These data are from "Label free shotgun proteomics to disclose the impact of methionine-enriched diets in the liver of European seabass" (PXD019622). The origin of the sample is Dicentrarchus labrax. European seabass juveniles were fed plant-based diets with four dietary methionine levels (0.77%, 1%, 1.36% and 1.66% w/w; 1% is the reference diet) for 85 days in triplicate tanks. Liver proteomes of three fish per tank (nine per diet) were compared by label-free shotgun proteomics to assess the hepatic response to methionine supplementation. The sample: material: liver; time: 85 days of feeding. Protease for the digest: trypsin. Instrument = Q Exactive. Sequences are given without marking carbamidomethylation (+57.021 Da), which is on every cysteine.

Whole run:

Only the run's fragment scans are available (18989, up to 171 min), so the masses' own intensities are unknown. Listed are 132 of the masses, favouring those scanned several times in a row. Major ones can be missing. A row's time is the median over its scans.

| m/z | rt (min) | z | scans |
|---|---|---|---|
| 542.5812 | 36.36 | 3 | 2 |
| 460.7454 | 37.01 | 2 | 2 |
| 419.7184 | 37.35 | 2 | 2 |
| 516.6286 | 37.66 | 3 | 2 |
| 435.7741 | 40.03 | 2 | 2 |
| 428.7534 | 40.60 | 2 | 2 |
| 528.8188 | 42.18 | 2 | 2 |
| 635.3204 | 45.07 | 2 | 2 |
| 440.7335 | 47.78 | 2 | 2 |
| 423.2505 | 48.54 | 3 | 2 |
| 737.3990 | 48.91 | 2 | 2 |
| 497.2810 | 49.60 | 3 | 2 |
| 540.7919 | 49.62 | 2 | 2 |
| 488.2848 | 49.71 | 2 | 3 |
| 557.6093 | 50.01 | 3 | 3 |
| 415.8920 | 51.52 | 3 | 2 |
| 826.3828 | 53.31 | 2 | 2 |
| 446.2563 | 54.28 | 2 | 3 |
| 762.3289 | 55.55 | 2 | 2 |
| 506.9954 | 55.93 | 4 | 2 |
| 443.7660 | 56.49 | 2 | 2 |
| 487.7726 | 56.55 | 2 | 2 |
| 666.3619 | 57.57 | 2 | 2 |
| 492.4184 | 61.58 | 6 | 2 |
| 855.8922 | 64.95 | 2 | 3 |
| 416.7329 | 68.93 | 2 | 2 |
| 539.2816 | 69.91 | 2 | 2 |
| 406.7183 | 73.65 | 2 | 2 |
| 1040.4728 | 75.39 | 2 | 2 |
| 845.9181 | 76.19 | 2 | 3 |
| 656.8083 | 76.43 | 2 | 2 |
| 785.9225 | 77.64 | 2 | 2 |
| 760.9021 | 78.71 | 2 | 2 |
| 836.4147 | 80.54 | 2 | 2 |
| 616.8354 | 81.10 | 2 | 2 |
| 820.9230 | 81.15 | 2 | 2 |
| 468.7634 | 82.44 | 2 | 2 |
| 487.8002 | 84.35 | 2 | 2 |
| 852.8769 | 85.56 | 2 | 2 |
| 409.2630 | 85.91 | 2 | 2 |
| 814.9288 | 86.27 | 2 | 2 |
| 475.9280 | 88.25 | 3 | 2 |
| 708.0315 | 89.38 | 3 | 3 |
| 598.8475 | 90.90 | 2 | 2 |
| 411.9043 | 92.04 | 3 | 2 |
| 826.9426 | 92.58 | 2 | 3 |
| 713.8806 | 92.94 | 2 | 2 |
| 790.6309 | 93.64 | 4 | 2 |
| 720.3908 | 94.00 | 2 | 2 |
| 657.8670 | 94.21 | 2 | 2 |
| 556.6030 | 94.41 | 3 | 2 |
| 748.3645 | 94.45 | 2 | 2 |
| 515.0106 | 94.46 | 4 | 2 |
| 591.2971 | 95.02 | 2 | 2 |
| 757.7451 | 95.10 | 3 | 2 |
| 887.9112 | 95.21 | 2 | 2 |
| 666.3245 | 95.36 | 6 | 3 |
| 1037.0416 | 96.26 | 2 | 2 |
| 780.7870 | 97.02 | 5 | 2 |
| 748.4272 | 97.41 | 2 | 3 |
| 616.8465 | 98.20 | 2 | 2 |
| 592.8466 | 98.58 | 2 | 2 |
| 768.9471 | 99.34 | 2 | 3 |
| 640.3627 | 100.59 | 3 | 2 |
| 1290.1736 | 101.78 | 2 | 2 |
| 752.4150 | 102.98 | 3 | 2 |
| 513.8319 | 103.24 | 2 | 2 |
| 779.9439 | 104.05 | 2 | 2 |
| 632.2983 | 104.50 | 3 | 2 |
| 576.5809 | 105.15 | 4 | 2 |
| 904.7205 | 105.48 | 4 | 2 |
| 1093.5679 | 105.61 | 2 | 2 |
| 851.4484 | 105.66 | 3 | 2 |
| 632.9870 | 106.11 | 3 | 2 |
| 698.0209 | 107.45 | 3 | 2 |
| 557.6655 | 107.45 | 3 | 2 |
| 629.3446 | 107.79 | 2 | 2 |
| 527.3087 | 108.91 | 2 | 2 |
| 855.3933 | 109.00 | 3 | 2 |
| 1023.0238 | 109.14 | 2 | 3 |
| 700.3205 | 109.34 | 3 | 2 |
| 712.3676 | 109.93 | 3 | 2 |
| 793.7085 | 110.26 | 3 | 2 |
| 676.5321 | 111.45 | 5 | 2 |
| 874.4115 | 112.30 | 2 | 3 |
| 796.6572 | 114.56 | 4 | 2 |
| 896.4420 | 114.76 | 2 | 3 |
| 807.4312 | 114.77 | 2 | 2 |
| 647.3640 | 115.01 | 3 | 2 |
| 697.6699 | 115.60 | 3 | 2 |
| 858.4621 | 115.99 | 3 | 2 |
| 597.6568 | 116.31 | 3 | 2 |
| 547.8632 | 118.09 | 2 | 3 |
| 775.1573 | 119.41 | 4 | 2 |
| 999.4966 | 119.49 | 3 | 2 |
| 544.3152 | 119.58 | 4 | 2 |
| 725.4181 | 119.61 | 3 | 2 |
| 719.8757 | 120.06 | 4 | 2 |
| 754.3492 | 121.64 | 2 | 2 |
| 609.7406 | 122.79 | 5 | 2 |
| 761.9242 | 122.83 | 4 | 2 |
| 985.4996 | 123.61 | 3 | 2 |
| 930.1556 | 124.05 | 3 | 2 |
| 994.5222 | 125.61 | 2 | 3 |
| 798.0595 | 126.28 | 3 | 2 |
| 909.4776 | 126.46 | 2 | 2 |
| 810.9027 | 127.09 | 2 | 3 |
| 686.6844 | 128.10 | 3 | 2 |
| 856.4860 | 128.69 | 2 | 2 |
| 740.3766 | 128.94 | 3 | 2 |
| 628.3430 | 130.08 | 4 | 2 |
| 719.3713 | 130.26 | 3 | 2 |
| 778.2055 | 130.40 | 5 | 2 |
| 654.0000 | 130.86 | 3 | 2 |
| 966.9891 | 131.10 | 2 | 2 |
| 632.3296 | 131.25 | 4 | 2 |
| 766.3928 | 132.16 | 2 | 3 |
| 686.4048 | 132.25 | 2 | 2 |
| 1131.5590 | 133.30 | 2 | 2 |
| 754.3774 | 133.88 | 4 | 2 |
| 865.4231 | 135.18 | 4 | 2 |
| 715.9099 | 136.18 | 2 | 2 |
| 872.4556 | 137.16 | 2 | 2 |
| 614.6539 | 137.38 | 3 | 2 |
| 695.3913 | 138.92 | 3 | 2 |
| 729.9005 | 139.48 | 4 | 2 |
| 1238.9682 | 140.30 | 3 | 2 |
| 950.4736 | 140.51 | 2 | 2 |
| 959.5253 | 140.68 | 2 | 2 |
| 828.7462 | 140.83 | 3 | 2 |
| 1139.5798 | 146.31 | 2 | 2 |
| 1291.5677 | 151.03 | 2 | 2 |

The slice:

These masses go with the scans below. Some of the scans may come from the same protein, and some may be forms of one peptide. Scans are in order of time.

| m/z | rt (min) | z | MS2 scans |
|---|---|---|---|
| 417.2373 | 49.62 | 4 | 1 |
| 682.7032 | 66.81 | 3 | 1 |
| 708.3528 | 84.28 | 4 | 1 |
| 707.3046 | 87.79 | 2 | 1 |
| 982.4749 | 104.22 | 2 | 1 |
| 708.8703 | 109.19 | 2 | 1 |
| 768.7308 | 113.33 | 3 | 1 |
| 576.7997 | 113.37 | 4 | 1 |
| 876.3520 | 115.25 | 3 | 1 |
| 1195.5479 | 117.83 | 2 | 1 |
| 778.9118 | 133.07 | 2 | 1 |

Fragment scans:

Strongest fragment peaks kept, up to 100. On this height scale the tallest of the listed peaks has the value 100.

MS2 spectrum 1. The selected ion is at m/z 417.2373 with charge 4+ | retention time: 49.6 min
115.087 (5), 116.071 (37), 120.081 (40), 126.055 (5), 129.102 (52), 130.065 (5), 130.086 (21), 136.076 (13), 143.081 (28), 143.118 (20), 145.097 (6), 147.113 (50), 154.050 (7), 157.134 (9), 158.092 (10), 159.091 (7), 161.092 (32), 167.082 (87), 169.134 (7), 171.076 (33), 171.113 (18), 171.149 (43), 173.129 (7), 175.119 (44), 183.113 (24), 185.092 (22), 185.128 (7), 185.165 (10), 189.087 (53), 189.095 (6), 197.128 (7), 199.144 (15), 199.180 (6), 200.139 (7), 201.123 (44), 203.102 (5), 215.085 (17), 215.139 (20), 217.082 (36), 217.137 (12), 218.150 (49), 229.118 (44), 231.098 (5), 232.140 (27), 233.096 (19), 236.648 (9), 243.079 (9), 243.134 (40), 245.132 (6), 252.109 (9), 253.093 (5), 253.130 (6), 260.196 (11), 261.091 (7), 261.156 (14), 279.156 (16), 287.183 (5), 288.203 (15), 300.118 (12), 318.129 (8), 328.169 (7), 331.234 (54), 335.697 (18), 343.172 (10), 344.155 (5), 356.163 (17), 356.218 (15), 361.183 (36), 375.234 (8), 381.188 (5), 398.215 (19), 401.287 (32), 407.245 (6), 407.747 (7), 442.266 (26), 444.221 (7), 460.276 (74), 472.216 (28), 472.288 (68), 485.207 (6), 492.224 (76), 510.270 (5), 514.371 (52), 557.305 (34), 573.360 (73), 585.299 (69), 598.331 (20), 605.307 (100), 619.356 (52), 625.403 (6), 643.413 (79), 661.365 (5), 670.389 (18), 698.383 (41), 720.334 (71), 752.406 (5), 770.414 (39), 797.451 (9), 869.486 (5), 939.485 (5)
Identified fragments: 129.102: y1-H2O, 130.086: y1-NH3, 147.113: y1, 261.156: y2, 343.172: b3, 381.188: y3-NH3, 398.215: y3, 444.221: a4, 472.216: b4, 557.305: a5, 585.299: b5, 598.331: y5, 670.389: a6, 698.383: b6, 752.406: y7-H2O, 770.414: y7, 797.451: b7, 869.486: y8
Rank 1: ADRELIVVATSIHNK
Certainty: 90%
From: Carboxymuconolactone decarboxylase-like domain-containing protein (si:ch211-175m2.5, A0A8C4F960)
Probably co-isolated: LDIMEGR [z=2] - 175.119: y1, 229.118: b2, 232.140: y2, 361.183: y3, 492.224: y4, 605.307: y5, 720.334: y6

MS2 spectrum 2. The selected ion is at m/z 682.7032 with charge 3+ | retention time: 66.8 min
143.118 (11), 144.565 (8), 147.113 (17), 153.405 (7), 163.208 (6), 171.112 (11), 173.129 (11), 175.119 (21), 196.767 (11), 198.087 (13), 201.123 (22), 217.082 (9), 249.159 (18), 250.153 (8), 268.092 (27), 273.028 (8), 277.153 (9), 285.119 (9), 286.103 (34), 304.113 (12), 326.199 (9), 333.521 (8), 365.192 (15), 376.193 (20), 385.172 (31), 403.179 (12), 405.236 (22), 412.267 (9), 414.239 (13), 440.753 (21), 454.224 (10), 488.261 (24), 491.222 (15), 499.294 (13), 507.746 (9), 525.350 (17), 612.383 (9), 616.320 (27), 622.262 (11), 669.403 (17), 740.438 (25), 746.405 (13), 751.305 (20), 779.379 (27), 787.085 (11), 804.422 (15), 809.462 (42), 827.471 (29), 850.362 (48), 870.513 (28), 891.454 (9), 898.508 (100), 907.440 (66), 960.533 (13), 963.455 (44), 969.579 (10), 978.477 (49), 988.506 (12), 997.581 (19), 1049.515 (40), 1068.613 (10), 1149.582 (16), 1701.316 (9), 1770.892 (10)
Identified fragments: 143.118: internal AV-CO, 147.113: y1, 171.112: internal AV, 173.129: internal LS-CO, 201.123: internal LS, 277.153: y2-NH3, 326.199: b7-H2O++, 405.236: b9-H2O++, 412.267: b4, 414.239: b9++, 440.753: b10-H2O++, 454.224: y9++, 488.261: y4, 499.294: b11++, 525.350: b5, 612.383: b6, 616.320: y6, 669.403: b7, 740.438: b8, 779.379: y7, 809.462: b9-H2O, 827.471: b9, 870.513: a10, 898.508: b10, 907.440: y9, 969.579: a11, 978.477: y10, 997.581: b11, 1049.515: y11, 1068.613: b12
Rank 1: RLAALSGASAVAAGAYGAHGFK
Certainty: 99%
From: Transmembrane protein 256 (tmem256, A0A8P4FV74)
Probably co-isolated: DTSVIVEMDNSR [z=2] - 175.119: y1, 217.082: b2, 304.113: b3, 376.193: y3, 403.179: b4, 491.222: y4, 622.262: y5, 751.305: y6, 963.455: y8

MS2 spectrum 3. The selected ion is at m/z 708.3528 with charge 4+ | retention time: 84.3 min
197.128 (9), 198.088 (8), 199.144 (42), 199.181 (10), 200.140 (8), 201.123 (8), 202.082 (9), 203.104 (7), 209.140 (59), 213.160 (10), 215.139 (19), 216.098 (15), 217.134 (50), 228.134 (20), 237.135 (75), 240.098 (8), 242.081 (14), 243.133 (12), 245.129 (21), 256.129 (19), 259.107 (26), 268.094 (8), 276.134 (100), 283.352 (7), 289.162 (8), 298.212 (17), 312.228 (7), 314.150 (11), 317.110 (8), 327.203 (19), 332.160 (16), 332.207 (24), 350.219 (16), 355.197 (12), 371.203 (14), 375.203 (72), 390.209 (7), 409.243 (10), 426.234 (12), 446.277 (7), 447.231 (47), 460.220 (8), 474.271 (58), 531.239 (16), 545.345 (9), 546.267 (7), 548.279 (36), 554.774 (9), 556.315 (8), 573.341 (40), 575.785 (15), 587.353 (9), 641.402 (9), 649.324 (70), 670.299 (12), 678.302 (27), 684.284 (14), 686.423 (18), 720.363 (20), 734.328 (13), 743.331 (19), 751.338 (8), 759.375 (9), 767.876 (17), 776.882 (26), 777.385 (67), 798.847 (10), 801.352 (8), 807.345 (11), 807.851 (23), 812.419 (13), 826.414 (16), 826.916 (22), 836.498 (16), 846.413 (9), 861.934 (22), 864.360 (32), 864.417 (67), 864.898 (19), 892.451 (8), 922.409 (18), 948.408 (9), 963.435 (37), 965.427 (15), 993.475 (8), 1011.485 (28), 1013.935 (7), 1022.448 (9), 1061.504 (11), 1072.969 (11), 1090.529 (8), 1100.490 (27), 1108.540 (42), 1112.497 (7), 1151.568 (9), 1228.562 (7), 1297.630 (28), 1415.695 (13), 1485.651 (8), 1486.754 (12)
Identified fragments: 198.088: internal SGA-H2O, 209.140: a2, 216.098: internal SGA, 228.134: internal GVA, 237.135: b2, 256.129: internal PTG, 289.162: y3, 314.150: internal PFS-H2O, 332.160: internal PFS, 332.207: b3-H2O, 350.219: b3, 355.197: internal PTGV, 390.209: y4, 426.234: internal PTGVA, 447.231: y5, 460.220: internal NFPT, 548.279: y6, 554.774: y12++, 575.785: b10++, 649.324: y7, 720.363: y8, 759.375: y9-H2O, 767.876: b14-H2O++, 776.882: b14++, 777.385: y9, 826.414: b15++, 826.916: b15++ M+1, 846.413: y10-H2O, 861.934: b16++, 864.417: y10, 993.475: y11-H2O, 1011.485: y11, 1090.529: y12-H2O, 1108.540: y12, 1297.630: b11, 1415.695: p++
Rank 1: HVIFTAETHNFPTGVAPFSGATTGTGGR
Certainty: 99%
From: Phosphoribosylformylglycinamidine synthase (pfas, A0A8C4HLA2)

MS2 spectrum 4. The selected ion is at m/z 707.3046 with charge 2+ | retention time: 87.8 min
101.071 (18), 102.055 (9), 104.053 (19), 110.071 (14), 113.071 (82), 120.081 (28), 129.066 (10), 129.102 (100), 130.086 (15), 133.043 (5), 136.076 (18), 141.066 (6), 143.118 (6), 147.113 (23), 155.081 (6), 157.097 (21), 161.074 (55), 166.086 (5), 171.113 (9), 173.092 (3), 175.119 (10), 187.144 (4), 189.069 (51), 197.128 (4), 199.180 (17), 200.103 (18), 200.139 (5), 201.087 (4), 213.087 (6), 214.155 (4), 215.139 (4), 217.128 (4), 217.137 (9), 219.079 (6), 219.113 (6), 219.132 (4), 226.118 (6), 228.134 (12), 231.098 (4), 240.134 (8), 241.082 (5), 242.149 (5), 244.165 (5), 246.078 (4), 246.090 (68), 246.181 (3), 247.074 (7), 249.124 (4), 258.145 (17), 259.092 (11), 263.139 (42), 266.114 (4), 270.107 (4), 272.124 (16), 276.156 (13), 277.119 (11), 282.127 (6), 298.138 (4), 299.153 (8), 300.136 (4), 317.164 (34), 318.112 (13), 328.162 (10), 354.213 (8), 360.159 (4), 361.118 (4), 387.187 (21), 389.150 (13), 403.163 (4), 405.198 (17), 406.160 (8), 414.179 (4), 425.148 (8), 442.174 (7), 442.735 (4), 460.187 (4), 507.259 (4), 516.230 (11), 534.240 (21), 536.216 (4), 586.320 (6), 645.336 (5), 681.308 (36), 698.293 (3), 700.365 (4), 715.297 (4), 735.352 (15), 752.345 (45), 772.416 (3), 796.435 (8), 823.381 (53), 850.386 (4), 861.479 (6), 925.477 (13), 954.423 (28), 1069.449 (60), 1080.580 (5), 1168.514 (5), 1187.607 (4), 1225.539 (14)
Identified fragments: 102.055: imm(E), 104.053: imm(M), 120.081: imm(F), 129.102: y1-H2O, 130.086: y1-NH3, 147.113: y1, 157.097: internal GV, 161.074: a2, 189.069: b2, 219.079: internal DM-CO, 219.113: internal AF, 231.098: internal EE-CO, 241.082: internal EE-H2O, 246.090: b3, 247.074: internal DM, 249.124: internal FE-CO, 258.145: y2-H2O, 259.092: internal EE, 272.124: internal GVD, 276.156: y2, 277.119: internal FE, 318.112: internal DMA, 387.187: y3-H2O, 389.150: internal DMAA, 403.163: internal MGVD, 405.198: y3, 406.160: internal FEE, 442.174: b5-H2O, 460.187: b5, 516.230: y4-H2O, 534.240: y4, 681.308: y5, 698.293: p-H2O++, 715.297: b8-H2O, 752.345: y6, 823.381: y7, 954.423: y8, 1069.449: y9, 1168.514: y10, 1225.539: y11
Rank 1: GMGVDMAAFEEEK
Certainty: 99%
From: Alanine--tRNA ligase (AARS, A0A8C4ETP0)

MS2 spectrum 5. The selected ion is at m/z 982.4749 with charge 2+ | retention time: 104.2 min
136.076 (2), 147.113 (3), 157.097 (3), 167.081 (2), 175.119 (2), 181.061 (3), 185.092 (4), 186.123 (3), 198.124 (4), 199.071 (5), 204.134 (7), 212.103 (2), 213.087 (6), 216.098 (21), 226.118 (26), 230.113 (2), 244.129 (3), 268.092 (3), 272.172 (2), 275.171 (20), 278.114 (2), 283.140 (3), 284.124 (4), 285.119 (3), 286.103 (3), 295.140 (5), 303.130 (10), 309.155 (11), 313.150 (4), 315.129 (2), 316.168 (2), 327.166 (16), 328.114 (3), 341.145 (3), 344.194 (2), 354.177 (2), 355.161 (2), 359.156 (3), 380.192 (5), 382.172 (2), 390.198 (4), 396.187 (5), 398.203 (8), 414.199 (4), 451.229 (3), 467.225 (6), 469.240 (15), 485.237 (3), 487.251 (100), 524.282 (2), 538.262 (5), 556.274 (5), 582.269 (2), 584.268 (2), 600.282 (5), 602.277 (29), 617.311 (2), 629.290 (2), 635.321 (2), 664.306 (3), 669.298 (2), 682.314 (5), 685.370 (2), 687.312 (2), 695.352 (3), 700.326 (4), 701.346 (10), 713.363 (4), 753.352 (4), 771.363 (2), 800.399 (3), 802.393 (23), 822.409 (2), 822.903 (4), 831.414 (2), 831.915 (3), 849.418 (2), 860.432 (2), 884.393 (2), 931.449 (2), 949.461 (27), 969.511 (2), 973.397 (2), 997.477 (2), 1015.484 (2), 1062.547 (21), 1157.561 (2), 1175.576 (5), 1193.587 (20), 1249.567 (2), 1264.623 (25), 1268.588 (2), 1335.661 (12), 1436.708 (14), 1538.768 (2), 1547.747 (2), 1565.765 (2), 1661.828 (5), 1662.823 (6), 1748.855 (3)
Identified fragments: 147.113: y1, 157.097: internal SP-CO, 167.081: internal SP-H2O, 185.092: internal SP, 186.123: y2-H2O, 198.124: internal PQ-CO, 199.071: b2-NH3, 204.134: y2, 212.103: internal QT-H2O, 213.087: internal DP, 216.098: b2, 226.118: internal PQ, 230.113: internal QT, 244.129: internal TAA, 275.171: y3, 284.124: internal PDA, 285.119: b3-H2O, 286.103: b3-NH3, 295.140: internal QSP-H2O, 303.130: b3, 309.155: internal PQT-H2O, 313.150: internal QSP, 316.168: internal AML, 327.166: internal PQT, 328.114: internal DPD, 341.145: internal PDAG, 382.172: b4-H2O, 390.198: y4, 398.203: internal PQTA, 414.199: internal SPQT, 469.240: y5-H2O, 487.251: y5, 584.268: y6-H2O, 600.282: internal PQTAAM, 602.277: y6, 629.290: b6, 682.314: b7-H2O, 700.326: b7, 701.346: y7, 753.352: b8-H2O, 771.363: b8, 802.393: y8, 822.409: y16-H2O++, 822.903: y16-NH3++, 831.414: y16++, 831.915: y16++ M+1, 884.393: b9-H2O, 931.449: y9-H2O, 949.461: y9, 997.477: b10-H2O, 1015.484: b10, 1062.547: y10, 1175.576: y11-H2O, 1193.587: y11, 1264.623: y12, 1335.661: y13, 1436.708: y14, 1547.747: y15-NH3, 1661.828: y16, 1662.823: y16 M+1, 1748.855: y17
Rank 1: SQSPQTAAMLFTVDPDAGK
Certainty: 99%
From: Alanine--tRNA ligase (AARS, A0A8C4ETP0)

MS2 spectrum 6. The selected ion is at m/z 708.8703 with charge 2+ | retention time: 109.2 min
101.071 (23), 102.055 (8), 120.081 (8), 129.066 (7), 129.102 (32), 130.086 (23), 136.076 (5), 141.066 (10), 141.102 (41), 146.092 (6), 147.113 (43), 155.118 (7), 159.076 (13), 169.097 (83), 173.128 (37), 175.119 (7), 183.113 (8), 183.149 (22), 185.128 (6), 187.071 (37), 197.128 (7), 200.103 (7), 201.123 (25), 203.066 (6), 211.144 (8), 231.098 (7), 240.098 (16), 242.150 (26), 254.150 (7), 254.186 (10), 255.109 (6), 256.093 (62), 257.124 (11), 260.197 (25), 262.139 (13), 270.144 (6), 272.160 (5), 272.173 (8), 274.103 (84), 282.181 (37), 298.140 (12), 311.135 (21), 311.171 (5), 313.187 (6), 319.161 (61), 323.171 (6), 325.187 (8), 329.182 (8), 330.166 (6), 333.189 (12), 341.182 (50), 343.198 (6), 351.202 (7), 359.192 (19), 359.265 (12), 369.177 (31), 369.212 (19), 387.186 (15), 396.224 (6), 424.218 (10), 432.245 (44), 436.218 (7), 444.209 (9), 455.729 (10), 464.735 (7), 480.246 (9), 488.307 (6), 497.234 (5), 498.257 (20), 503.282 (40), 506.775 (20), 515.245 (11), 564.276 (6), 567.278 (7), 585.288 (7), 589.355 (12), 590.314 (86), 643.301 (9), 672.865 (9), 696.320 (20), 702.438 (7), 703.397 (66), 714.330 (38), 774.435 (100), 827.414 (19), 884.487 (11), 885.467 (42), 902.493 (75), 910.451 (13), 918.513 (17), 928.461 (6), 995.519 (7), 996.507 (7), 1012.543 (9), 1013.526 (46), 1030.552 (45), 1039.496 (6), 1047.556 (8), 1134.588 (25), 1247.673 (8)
Identified fragments: 101.071: imm(Q), 129.102: y1-H2O, 130.086: y1-NH3, 147.113: y1, 159.076: a2, 173.128: internal SL-CO, 183.113: internal SL-H2O, 185.128: internal AL, 187.071: b2, 200.103: internal QA, 201.123: internal SL, 203.066: internal DS, 242.150: internal LQ, 254.150: internal ALS-H2O, 256.093: b3-H2O, 257.124: internal QQ, 262.139: y2, 272.160: internal ALS, 274.103: b3, 311.171: internal SLQ-H2O, 313.187: internal QAL, 319.161: y3, 329.182: internal SLQ, 343.198: y7-H2O++, 359.192: a4, 369.177: b4-H2O, 387.186: b4, 432.245: y4, 444.209: internal DSLQ, 497.234: b5-H2O, 503.282: y5, 506.775: y10-H2O++, 515.245: b5, 590.314: y6, 643.301: b6, 703.397: y7, 774.435: y8, 884.487: y9-H2O, 885.467: y9-NH3, 902.493: y9, 1012.543: y10-H2O, 1013.526: y10-NH3, 1030.552: y10
Rank 1: ADSLQQALSALGDK
Certainty: 99%
From: Alanine--tRNA ligase (AARS, A0A8C4ETP0)

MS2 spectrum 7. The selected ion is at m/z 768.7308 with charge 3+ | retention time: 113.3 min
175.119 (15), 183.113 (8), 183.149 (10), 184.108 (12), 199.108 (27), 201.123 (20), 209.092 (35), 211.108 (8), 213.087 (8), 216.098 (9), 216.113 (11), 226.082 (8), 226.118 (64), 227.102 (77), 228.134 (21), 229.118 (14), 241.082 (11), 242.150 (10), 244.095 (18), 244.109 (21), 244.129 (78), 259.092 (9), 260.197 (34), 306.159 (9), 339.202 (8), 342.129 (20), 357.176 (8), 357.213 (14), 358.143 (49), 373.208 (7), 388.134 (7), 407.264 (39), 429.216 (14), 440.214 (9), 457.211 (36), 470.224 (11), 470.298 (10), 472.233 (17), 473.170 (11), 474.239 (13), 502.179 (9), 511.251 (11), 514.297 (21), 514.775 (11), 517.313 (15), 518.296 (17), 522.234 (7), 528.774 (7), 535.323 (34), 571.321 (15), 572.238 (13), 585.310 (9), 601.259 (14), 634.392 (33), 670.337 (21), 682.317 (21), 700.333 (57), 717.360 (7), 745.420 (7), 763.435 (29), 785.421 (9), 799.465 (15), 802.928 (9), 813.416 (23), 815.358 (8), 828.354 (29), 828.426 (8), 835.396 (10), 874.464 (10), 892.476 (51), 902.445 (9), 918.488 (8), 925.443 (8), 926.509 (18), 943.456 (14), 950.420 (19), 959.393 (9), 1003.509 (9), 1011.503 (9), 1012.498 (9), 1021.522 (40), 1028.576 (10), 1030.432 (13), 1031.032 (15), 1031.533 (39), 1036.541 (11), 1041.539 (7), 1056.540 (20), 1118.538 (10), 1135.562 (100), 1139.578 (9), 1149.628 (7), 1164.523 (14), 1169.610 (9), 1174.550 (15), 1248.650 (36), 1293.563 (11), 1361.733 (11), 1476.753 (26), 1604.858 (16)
Identified fragments: 201.123: internal DI-CO, 213.087: internal DP, 216.098: internal NE-CO, 226.082: internal NE-H2O, 226.118: b2-H2O, 227.102: b2-NH3, 228.134: internal IN, 229.118: internal DI, 241.082: internal EE-H2O, 244.095: internal NE, 244.129: b2, 259.092: internal EE, 260.197: y2, 342.129: internal DPE, 357.176: internal INE, 357.213: internal KDI, 358.143: internal PEM, 388.134: internal EEE, 407.264: y3, 457.211: internal PEMV, 470.224: b4, 470.298: internal KDII, 472.233: b8++, 473.170: internal DPEM, 474.239: internal MVKD, 502.179: internal NEEE, 517.313: y4-H2O, 518.296: y4-NH3, 528.774: b9++, 535.323: y4, 585.310: b10++, 601.259: b5, 634.392: y5, 682.317: b6-H2O, 700.333: b6, 745.420: y6-H2O, 763.435: y6, 802.928: y13++, 828.426: b7, 874.464: y7-H2O, 892.476: y7, 925.443: b8-H2O, 943.456: b8, 1003.509: y8-H2O, 1021.522: y8, 1031.032: y17++, 1056.540: b9, 1118.538: y9-NH3, 1135.562: y9, 1248.650: y10, 1361.733: y11, 1476.753: y12, 1604.858: y13
Rank 1: KDPEMVKDIINEEEVQFLK
Certainty: 99%
From: Alanine--tRNA ligase (AARS, A0A8C4ETP0)

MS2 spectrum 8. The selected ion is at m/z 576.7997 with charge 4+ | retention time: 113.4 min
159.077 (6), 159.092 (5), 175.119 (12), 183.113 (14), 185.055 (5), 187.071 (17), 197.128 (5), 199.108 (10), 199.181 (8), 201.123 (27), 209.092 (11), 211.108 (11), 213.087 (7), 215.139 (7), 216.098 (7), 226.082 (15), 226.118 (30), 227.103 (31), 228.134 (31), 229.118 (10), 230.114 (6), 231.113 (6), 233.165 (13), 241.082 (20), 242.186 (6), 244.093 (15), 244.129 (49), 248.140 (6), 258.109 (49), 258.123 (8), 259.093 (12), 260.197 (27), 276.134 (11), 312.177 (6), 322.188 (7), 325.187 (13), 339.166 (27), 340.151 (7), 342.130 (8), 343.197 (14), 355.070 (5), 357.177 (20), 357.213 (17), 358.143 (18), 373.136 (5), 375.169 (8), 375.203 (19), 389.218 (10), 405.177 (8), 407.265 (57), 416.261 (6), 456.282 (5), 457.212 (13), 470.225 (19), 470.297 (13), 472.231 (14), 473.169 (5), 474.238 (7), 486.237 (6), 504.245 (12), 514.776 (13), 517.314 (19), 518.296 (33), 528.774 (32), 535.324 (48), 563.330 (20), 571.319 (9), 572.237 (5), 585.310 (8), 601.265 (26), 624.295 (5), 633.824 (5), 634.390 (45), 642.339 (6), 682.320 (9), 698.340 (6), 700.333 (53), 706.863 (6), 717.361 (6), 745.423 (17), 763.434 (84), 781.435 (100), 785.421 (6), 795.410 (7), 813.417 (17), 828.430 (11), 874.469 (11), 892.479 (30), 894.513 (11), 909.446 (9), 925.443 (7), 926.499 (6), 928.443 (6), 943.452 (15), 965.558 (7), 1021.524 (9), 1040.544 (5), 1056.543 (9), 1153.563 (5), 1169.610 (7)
The same neutral mass as scan 7, in a different charge state and at about the same time. Shared peaks include scan 7's b10++, y2, y3, y4, y5, y6, y7 and y8.
Identified fragments: 201.123: internal DI-CO, 213.087: internal DP, 216.098: internal NE-CO, 226.082: internal NE-H2O, 226.118: b2-H2O, 227.103: b2-NH3, 228.134: internal IN, 229.118: internal DI, 241.082: internal EE-H2O, 242.186: y2-H2O, 244.093: internal NE, 244.129: b2, 248.140: internal QF-CO, 259.093: internal EE, 260.197: y2, 276.134: internal QF, 339.166: internal INE-H2O, 342.130: internal DPE, 343.197: internal VKD, 357.177: internal INE, 357.213: internal KDI, 358.143: internal PEM, 373.136: internal NEE, 375.203: internal VQF, 389.218: internal QFL, 407.265: y3, 456.282: internal VKDI, 457.212: internal PEMV, 470.225: b4, 470.297: internal KDII, 472.231: b8++, 473.169: internal DPEM, 474.238: internal MVKD, 504.245: internal EVQF, 517.314: y4-H2O, 518.296: y4-NH3, 528.774: b9++, 535.324: y4, 585.310: b10++, 601.265: b5, 633.824: b11-NH3++, 634.390: y5, 642.339: b11++, 682.320: b6-H2O, 698.340: b12-NH3++, 700.333: b6, 706.863: b12++, 745.423: y6-H2O, 763.434: y6, 828.430: b7, 874.469: y7-H2O, 892.479: y7, 925.443: b8-H2O, 943.452: b8, 1021.524: y8, 1056.543: b9
Rank 1: KDPEMVKDIINEEEVQFLK
Certainty: 99%
From: Alanine--tRNA ligase (AARS, A0A8C4ETP0)

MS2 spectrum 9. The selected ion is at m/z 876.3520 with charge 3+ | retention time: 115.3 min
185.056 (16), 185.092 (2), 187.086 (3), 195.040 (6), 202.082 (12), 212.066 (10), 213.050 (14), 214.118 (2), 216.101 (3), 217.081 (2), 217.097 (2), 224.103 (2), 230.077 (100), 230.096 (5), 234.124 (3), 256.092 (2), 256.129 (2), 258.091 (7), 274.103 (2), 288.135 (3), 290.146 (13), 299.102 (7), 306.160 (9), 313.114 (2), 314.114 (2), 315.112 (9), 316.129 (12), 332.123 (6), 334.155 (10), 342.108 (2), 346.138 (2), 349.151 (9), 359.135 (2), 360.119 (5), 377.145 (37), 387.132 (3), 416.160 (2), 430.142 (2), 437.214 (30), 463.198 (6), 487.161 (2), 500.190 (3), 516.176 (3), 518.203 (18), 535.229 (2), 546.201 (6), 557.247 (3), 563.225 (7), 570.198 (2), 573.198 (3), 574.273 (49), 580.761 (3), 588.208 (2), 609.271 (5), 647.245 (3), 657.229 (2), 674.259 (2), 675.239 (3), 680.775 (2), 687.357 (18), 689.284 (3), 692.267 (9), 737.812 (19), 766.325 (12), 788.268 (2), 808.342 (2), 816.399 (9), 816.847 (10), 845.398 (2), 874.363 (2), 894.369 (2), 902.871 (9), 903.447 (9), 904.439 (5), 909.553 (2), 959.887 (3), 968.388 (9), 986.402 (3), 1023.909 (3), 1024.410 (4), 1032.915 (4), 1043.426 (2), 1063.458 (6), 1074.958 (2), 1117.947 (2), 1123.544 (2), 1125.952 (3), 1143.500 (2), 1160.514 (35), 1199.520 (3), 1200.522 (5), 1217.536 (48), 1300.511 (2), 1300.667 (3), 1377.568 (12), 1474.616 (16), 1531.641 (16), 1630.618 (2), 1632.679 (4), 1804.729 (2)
Identified fragments: 202.082: a2, 212.066: b2-H2O, 213.050: b2-NH3, 217.081: internal DT, 230.077: b2, 230.096: internal PC-CO, 256.092: internal GDT-H2O, 256.129: internal TGP, 258.091: internal PC, 274.103: internal GDT, 288.135: internal WE-CO, 290.146: y2, 306.160: internal FW-CO, 315.112: internal GPC, 316.129: internal WE, 334.155: internal FW, 349.151: a3, 359.135: b3-H2O, 360.119: b3-NH3, 377.145: b3, 416.160: internal TGPC, 437.214: y3, 463.198: internal FWE, 535.229: a4, 546.201: b4-NH3, 557.247: y4-NH3, 563.225: b4, 574.273: y4, 580.761: y9++, 609.271: y10++, 674.259: b5-H2O, 675.239: b5-NH3, 680.775: y11-NH3++, 687.357: y5, 689.284: y11++, 692.267: b5, 737.812: y12++, 766.325: y13++, 808.342: y14-NH3++, 816.399: y6, 816.847: y14++, 874.363: y15++, 902.871: y16++, 959.887: y17-NH3++, 968.388: y17++, 1023.909: y18-H2O++, 1024.410: y18-H2O++ M+1, 1032.915: y18++, 1063.458: y8, 1125.952: y19++, 1160.514: y9, 1199.520: y10-H2O, 1217.536: y10, 1377.568: y11, 1474.616: y12, 1531.641: y13, 1632.679: y14, 1804.729: y16
Rank 1: DNFWEMGDTGPCGPCSEIHFDR
Certainty: 99%
From: Alanine--tRNA ligase (AARS, A0A8C4ETP0)

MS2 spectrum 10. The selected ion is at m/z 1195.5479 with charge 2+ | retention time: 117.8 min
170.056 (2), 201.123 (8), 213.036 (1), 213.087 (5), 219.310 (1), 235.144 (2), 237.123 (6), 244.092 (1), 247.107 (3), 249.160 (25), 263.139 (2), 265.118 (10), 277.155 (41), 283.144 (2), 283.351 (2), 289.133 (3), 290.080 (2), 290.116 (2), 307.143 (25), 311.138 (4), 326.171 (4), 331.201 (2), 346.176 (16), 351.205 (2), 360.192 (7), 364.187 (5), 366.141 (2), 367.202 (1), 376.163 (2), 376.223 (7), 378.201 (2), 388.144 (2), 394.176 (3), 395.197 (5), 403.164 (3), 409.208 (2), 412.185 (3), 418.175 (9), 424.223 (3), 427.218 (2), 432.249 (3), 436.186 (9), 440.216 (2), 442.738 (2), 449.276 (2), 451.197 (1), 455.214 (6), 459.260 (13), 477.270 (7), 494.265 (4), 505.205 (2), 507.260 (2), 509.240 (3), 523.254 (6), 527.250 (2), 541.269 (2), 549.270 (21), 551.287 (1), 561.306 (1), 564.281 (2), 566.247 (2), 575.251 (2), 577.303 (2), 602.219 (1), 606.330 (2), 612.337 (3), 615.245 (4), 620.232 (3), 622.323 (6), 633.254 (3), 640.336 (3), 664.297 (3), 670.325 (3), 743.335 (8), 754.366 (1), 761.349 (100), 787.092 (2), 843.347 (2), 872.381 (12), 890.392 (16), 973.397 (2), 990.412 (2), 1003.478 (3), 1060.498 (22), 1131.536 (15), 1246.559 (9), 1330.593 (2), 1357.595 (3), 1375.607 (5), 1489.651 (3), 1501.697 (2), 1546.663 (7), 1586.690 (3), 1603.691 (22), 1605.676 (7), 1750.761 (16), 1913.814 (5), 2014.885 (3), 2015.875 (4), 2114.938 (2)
Identified fragments: 201.123: internal VT, 213.087: internal PD, 235.144: internal YV-CO, 237.123: internal TY-CO, 244.092: internal NE, 247.107: internal TY-H2O, 249.160: a2, 263.139: internal YV, 265.118: internal TY, 277.155: b2, 283.144: internal YF-CO, 289.133: y2-H2O, 290.080: internal EC, 290.116: y2-NH3, 307.143: y2, 311.138: internal YF, 326.171: internal PDL, 346.176: internal YVT-H2O, 364.187: internal YVT, 376.163: internal FGGN, 376.223: b3, 394.176: internal TYF-H2O, 403.164: internal LEC, 412.185: internal TYF, 418.175: y3-H2O, 436.186: y3, 449.276: a4, 455.214: internal LEPD, 459.260: b4-H2O, 477.270: b4, 527.250: internal YVTY, 549.270: y4, 612.337: a5, 615.245: internal PDLEC, 622.323: b5-H2O, 640.336: b5, 664.297: y5, 743.335: y6-H2O, 761.349: y6, 872.381: y7-H2O, 890.392: y7, 1003.478: y8, 1060.498: y9, 1131.536: y10, 1246.559: y11, 1330.593: b12, 1357.595: y12-H2O, 1375.607: y12, 1489.651: y13, 1546.663: y14, 1603.691: y15, 1750.761: y16, 1913.814: y17, 2014.885: y18, 2015.875: y18 M+1
Rank 1: LYVTYFGGNEDAGLEPDLECK
Certainty: 99%
From: Alanine--tRNA ligase (AARS, A0A8C4ETP0)

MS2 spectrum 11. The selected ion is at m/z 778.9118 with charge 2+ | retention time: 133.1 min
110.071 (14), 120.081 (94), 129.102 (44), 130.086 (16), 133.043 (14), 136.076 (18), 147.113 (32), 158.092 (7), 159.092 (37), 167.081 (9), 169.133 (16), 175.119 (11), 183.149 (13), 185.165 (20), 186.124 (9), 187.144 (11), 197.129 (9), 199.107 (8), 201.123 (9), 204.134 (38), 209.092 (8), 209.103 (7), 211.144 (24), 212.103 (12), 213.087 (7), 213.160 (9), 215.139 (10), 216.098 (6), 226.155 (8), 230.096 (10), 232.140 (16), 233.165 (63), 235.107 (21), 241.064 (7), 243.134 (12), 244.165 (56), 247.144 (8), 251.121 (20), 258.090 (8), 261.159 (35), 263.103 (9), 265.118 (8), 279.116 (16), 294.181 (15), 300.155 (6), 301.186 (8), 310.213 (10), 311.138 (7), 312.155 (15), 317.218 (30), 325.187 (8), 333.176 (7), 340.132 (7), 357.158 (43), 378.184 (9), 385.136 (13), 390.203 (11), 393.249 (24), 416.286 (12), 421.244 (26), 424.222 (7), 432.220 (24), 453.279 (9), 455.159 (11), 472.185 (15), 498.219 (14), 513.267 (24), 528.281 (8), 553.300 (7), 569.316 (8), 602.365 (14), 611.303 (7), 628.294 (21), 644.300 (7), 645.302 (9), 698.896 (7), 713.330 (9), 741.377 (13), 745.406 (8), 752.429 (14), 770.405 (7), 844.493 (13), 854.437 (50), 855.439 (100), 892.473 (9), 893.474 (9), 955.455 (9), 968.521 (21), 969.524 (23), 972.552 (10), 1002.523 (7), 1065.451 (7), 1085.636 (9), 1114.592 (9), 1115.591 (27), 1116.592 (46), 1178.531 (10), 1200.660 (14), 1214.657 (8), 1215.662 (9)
Identified fragments: 129.102: y1-H2O, 130.086: y1-NH3, 133.043: a1, 147.113: y1, 159.092: imm(W), 186.124: y2-H2O, 204.134: y2, 230.096: a2, 258.090: b2, 312.155: internal PVD, 317.218: y3, 357.158: b3, 416.286: y4, 472.185: b4, 528.281: internal LEWV, 553.300: internal PVDLQ, 602.365: y5, 698.896: y12++, 713.330: b6, 844.493: y7, 955.455: b8, 972.552: y8, 1085.636: y9, 1200.660: y10
Rank 1: CPVDLQLEWVLGK
Certainty: 99%
From: Phosphoribosylformylglycinamidine synthase (pfas, A0A8C4HLA2)

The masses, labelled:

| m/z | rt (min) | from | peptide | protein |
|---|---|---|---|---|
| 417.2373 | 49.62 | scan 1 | ADRELIVVATSIHNK | si:ch211-175m2.5 |
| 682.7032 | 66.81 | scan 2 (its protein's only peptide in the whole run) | RLAALSGASAVAAGAYGAHGFK | tmem256 (rests on one peptide) |
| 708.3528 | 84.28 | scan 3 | HVIFTAETHNFPTGVAPFSGATTGTGGR | pfas |
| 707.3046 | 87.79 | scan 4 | GMGVDMAAFEEEK | AARS |
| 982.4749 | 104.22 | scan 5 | SQSPQTAAMLFTVDPDAGK | AARS |
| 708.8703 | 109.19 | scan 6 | ADSLQQALSALGDK | AARS |
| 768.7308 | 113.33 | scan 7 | KDPEMVKDIINEEEVQFLK | AARS |
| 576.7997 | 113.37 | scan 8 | KDPEMVKDIINEEEVQFLK | AARS |
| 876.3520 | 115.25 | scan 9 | DNFWEMGDTGPCGPCSEIHFDR | AARS |
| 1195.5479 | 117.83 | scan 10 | LYVTYFGGNEDAGLEPDLECK | AARS |
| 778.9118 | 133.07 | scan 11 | CPVDLQLEWVLGK | pfas |

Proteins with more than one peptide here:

- Scans 3 and 11: 2 peptides of Phosphoribosylformylglycinamidine synthase (pfas, A0A8C4HLA2). These scans cover residues 299-326 and 614-626 of its 1318 residues.
- Scans 4, 5, 6, 7, 8, 9 and 10: 6 peptides of Alanine--tRNA ligase (AARS, A0A8C4ETP0). These scans cover residues 169-189, 209-230, 402-420, 469-481, 803-816 and 916-934 of its 1002 residues.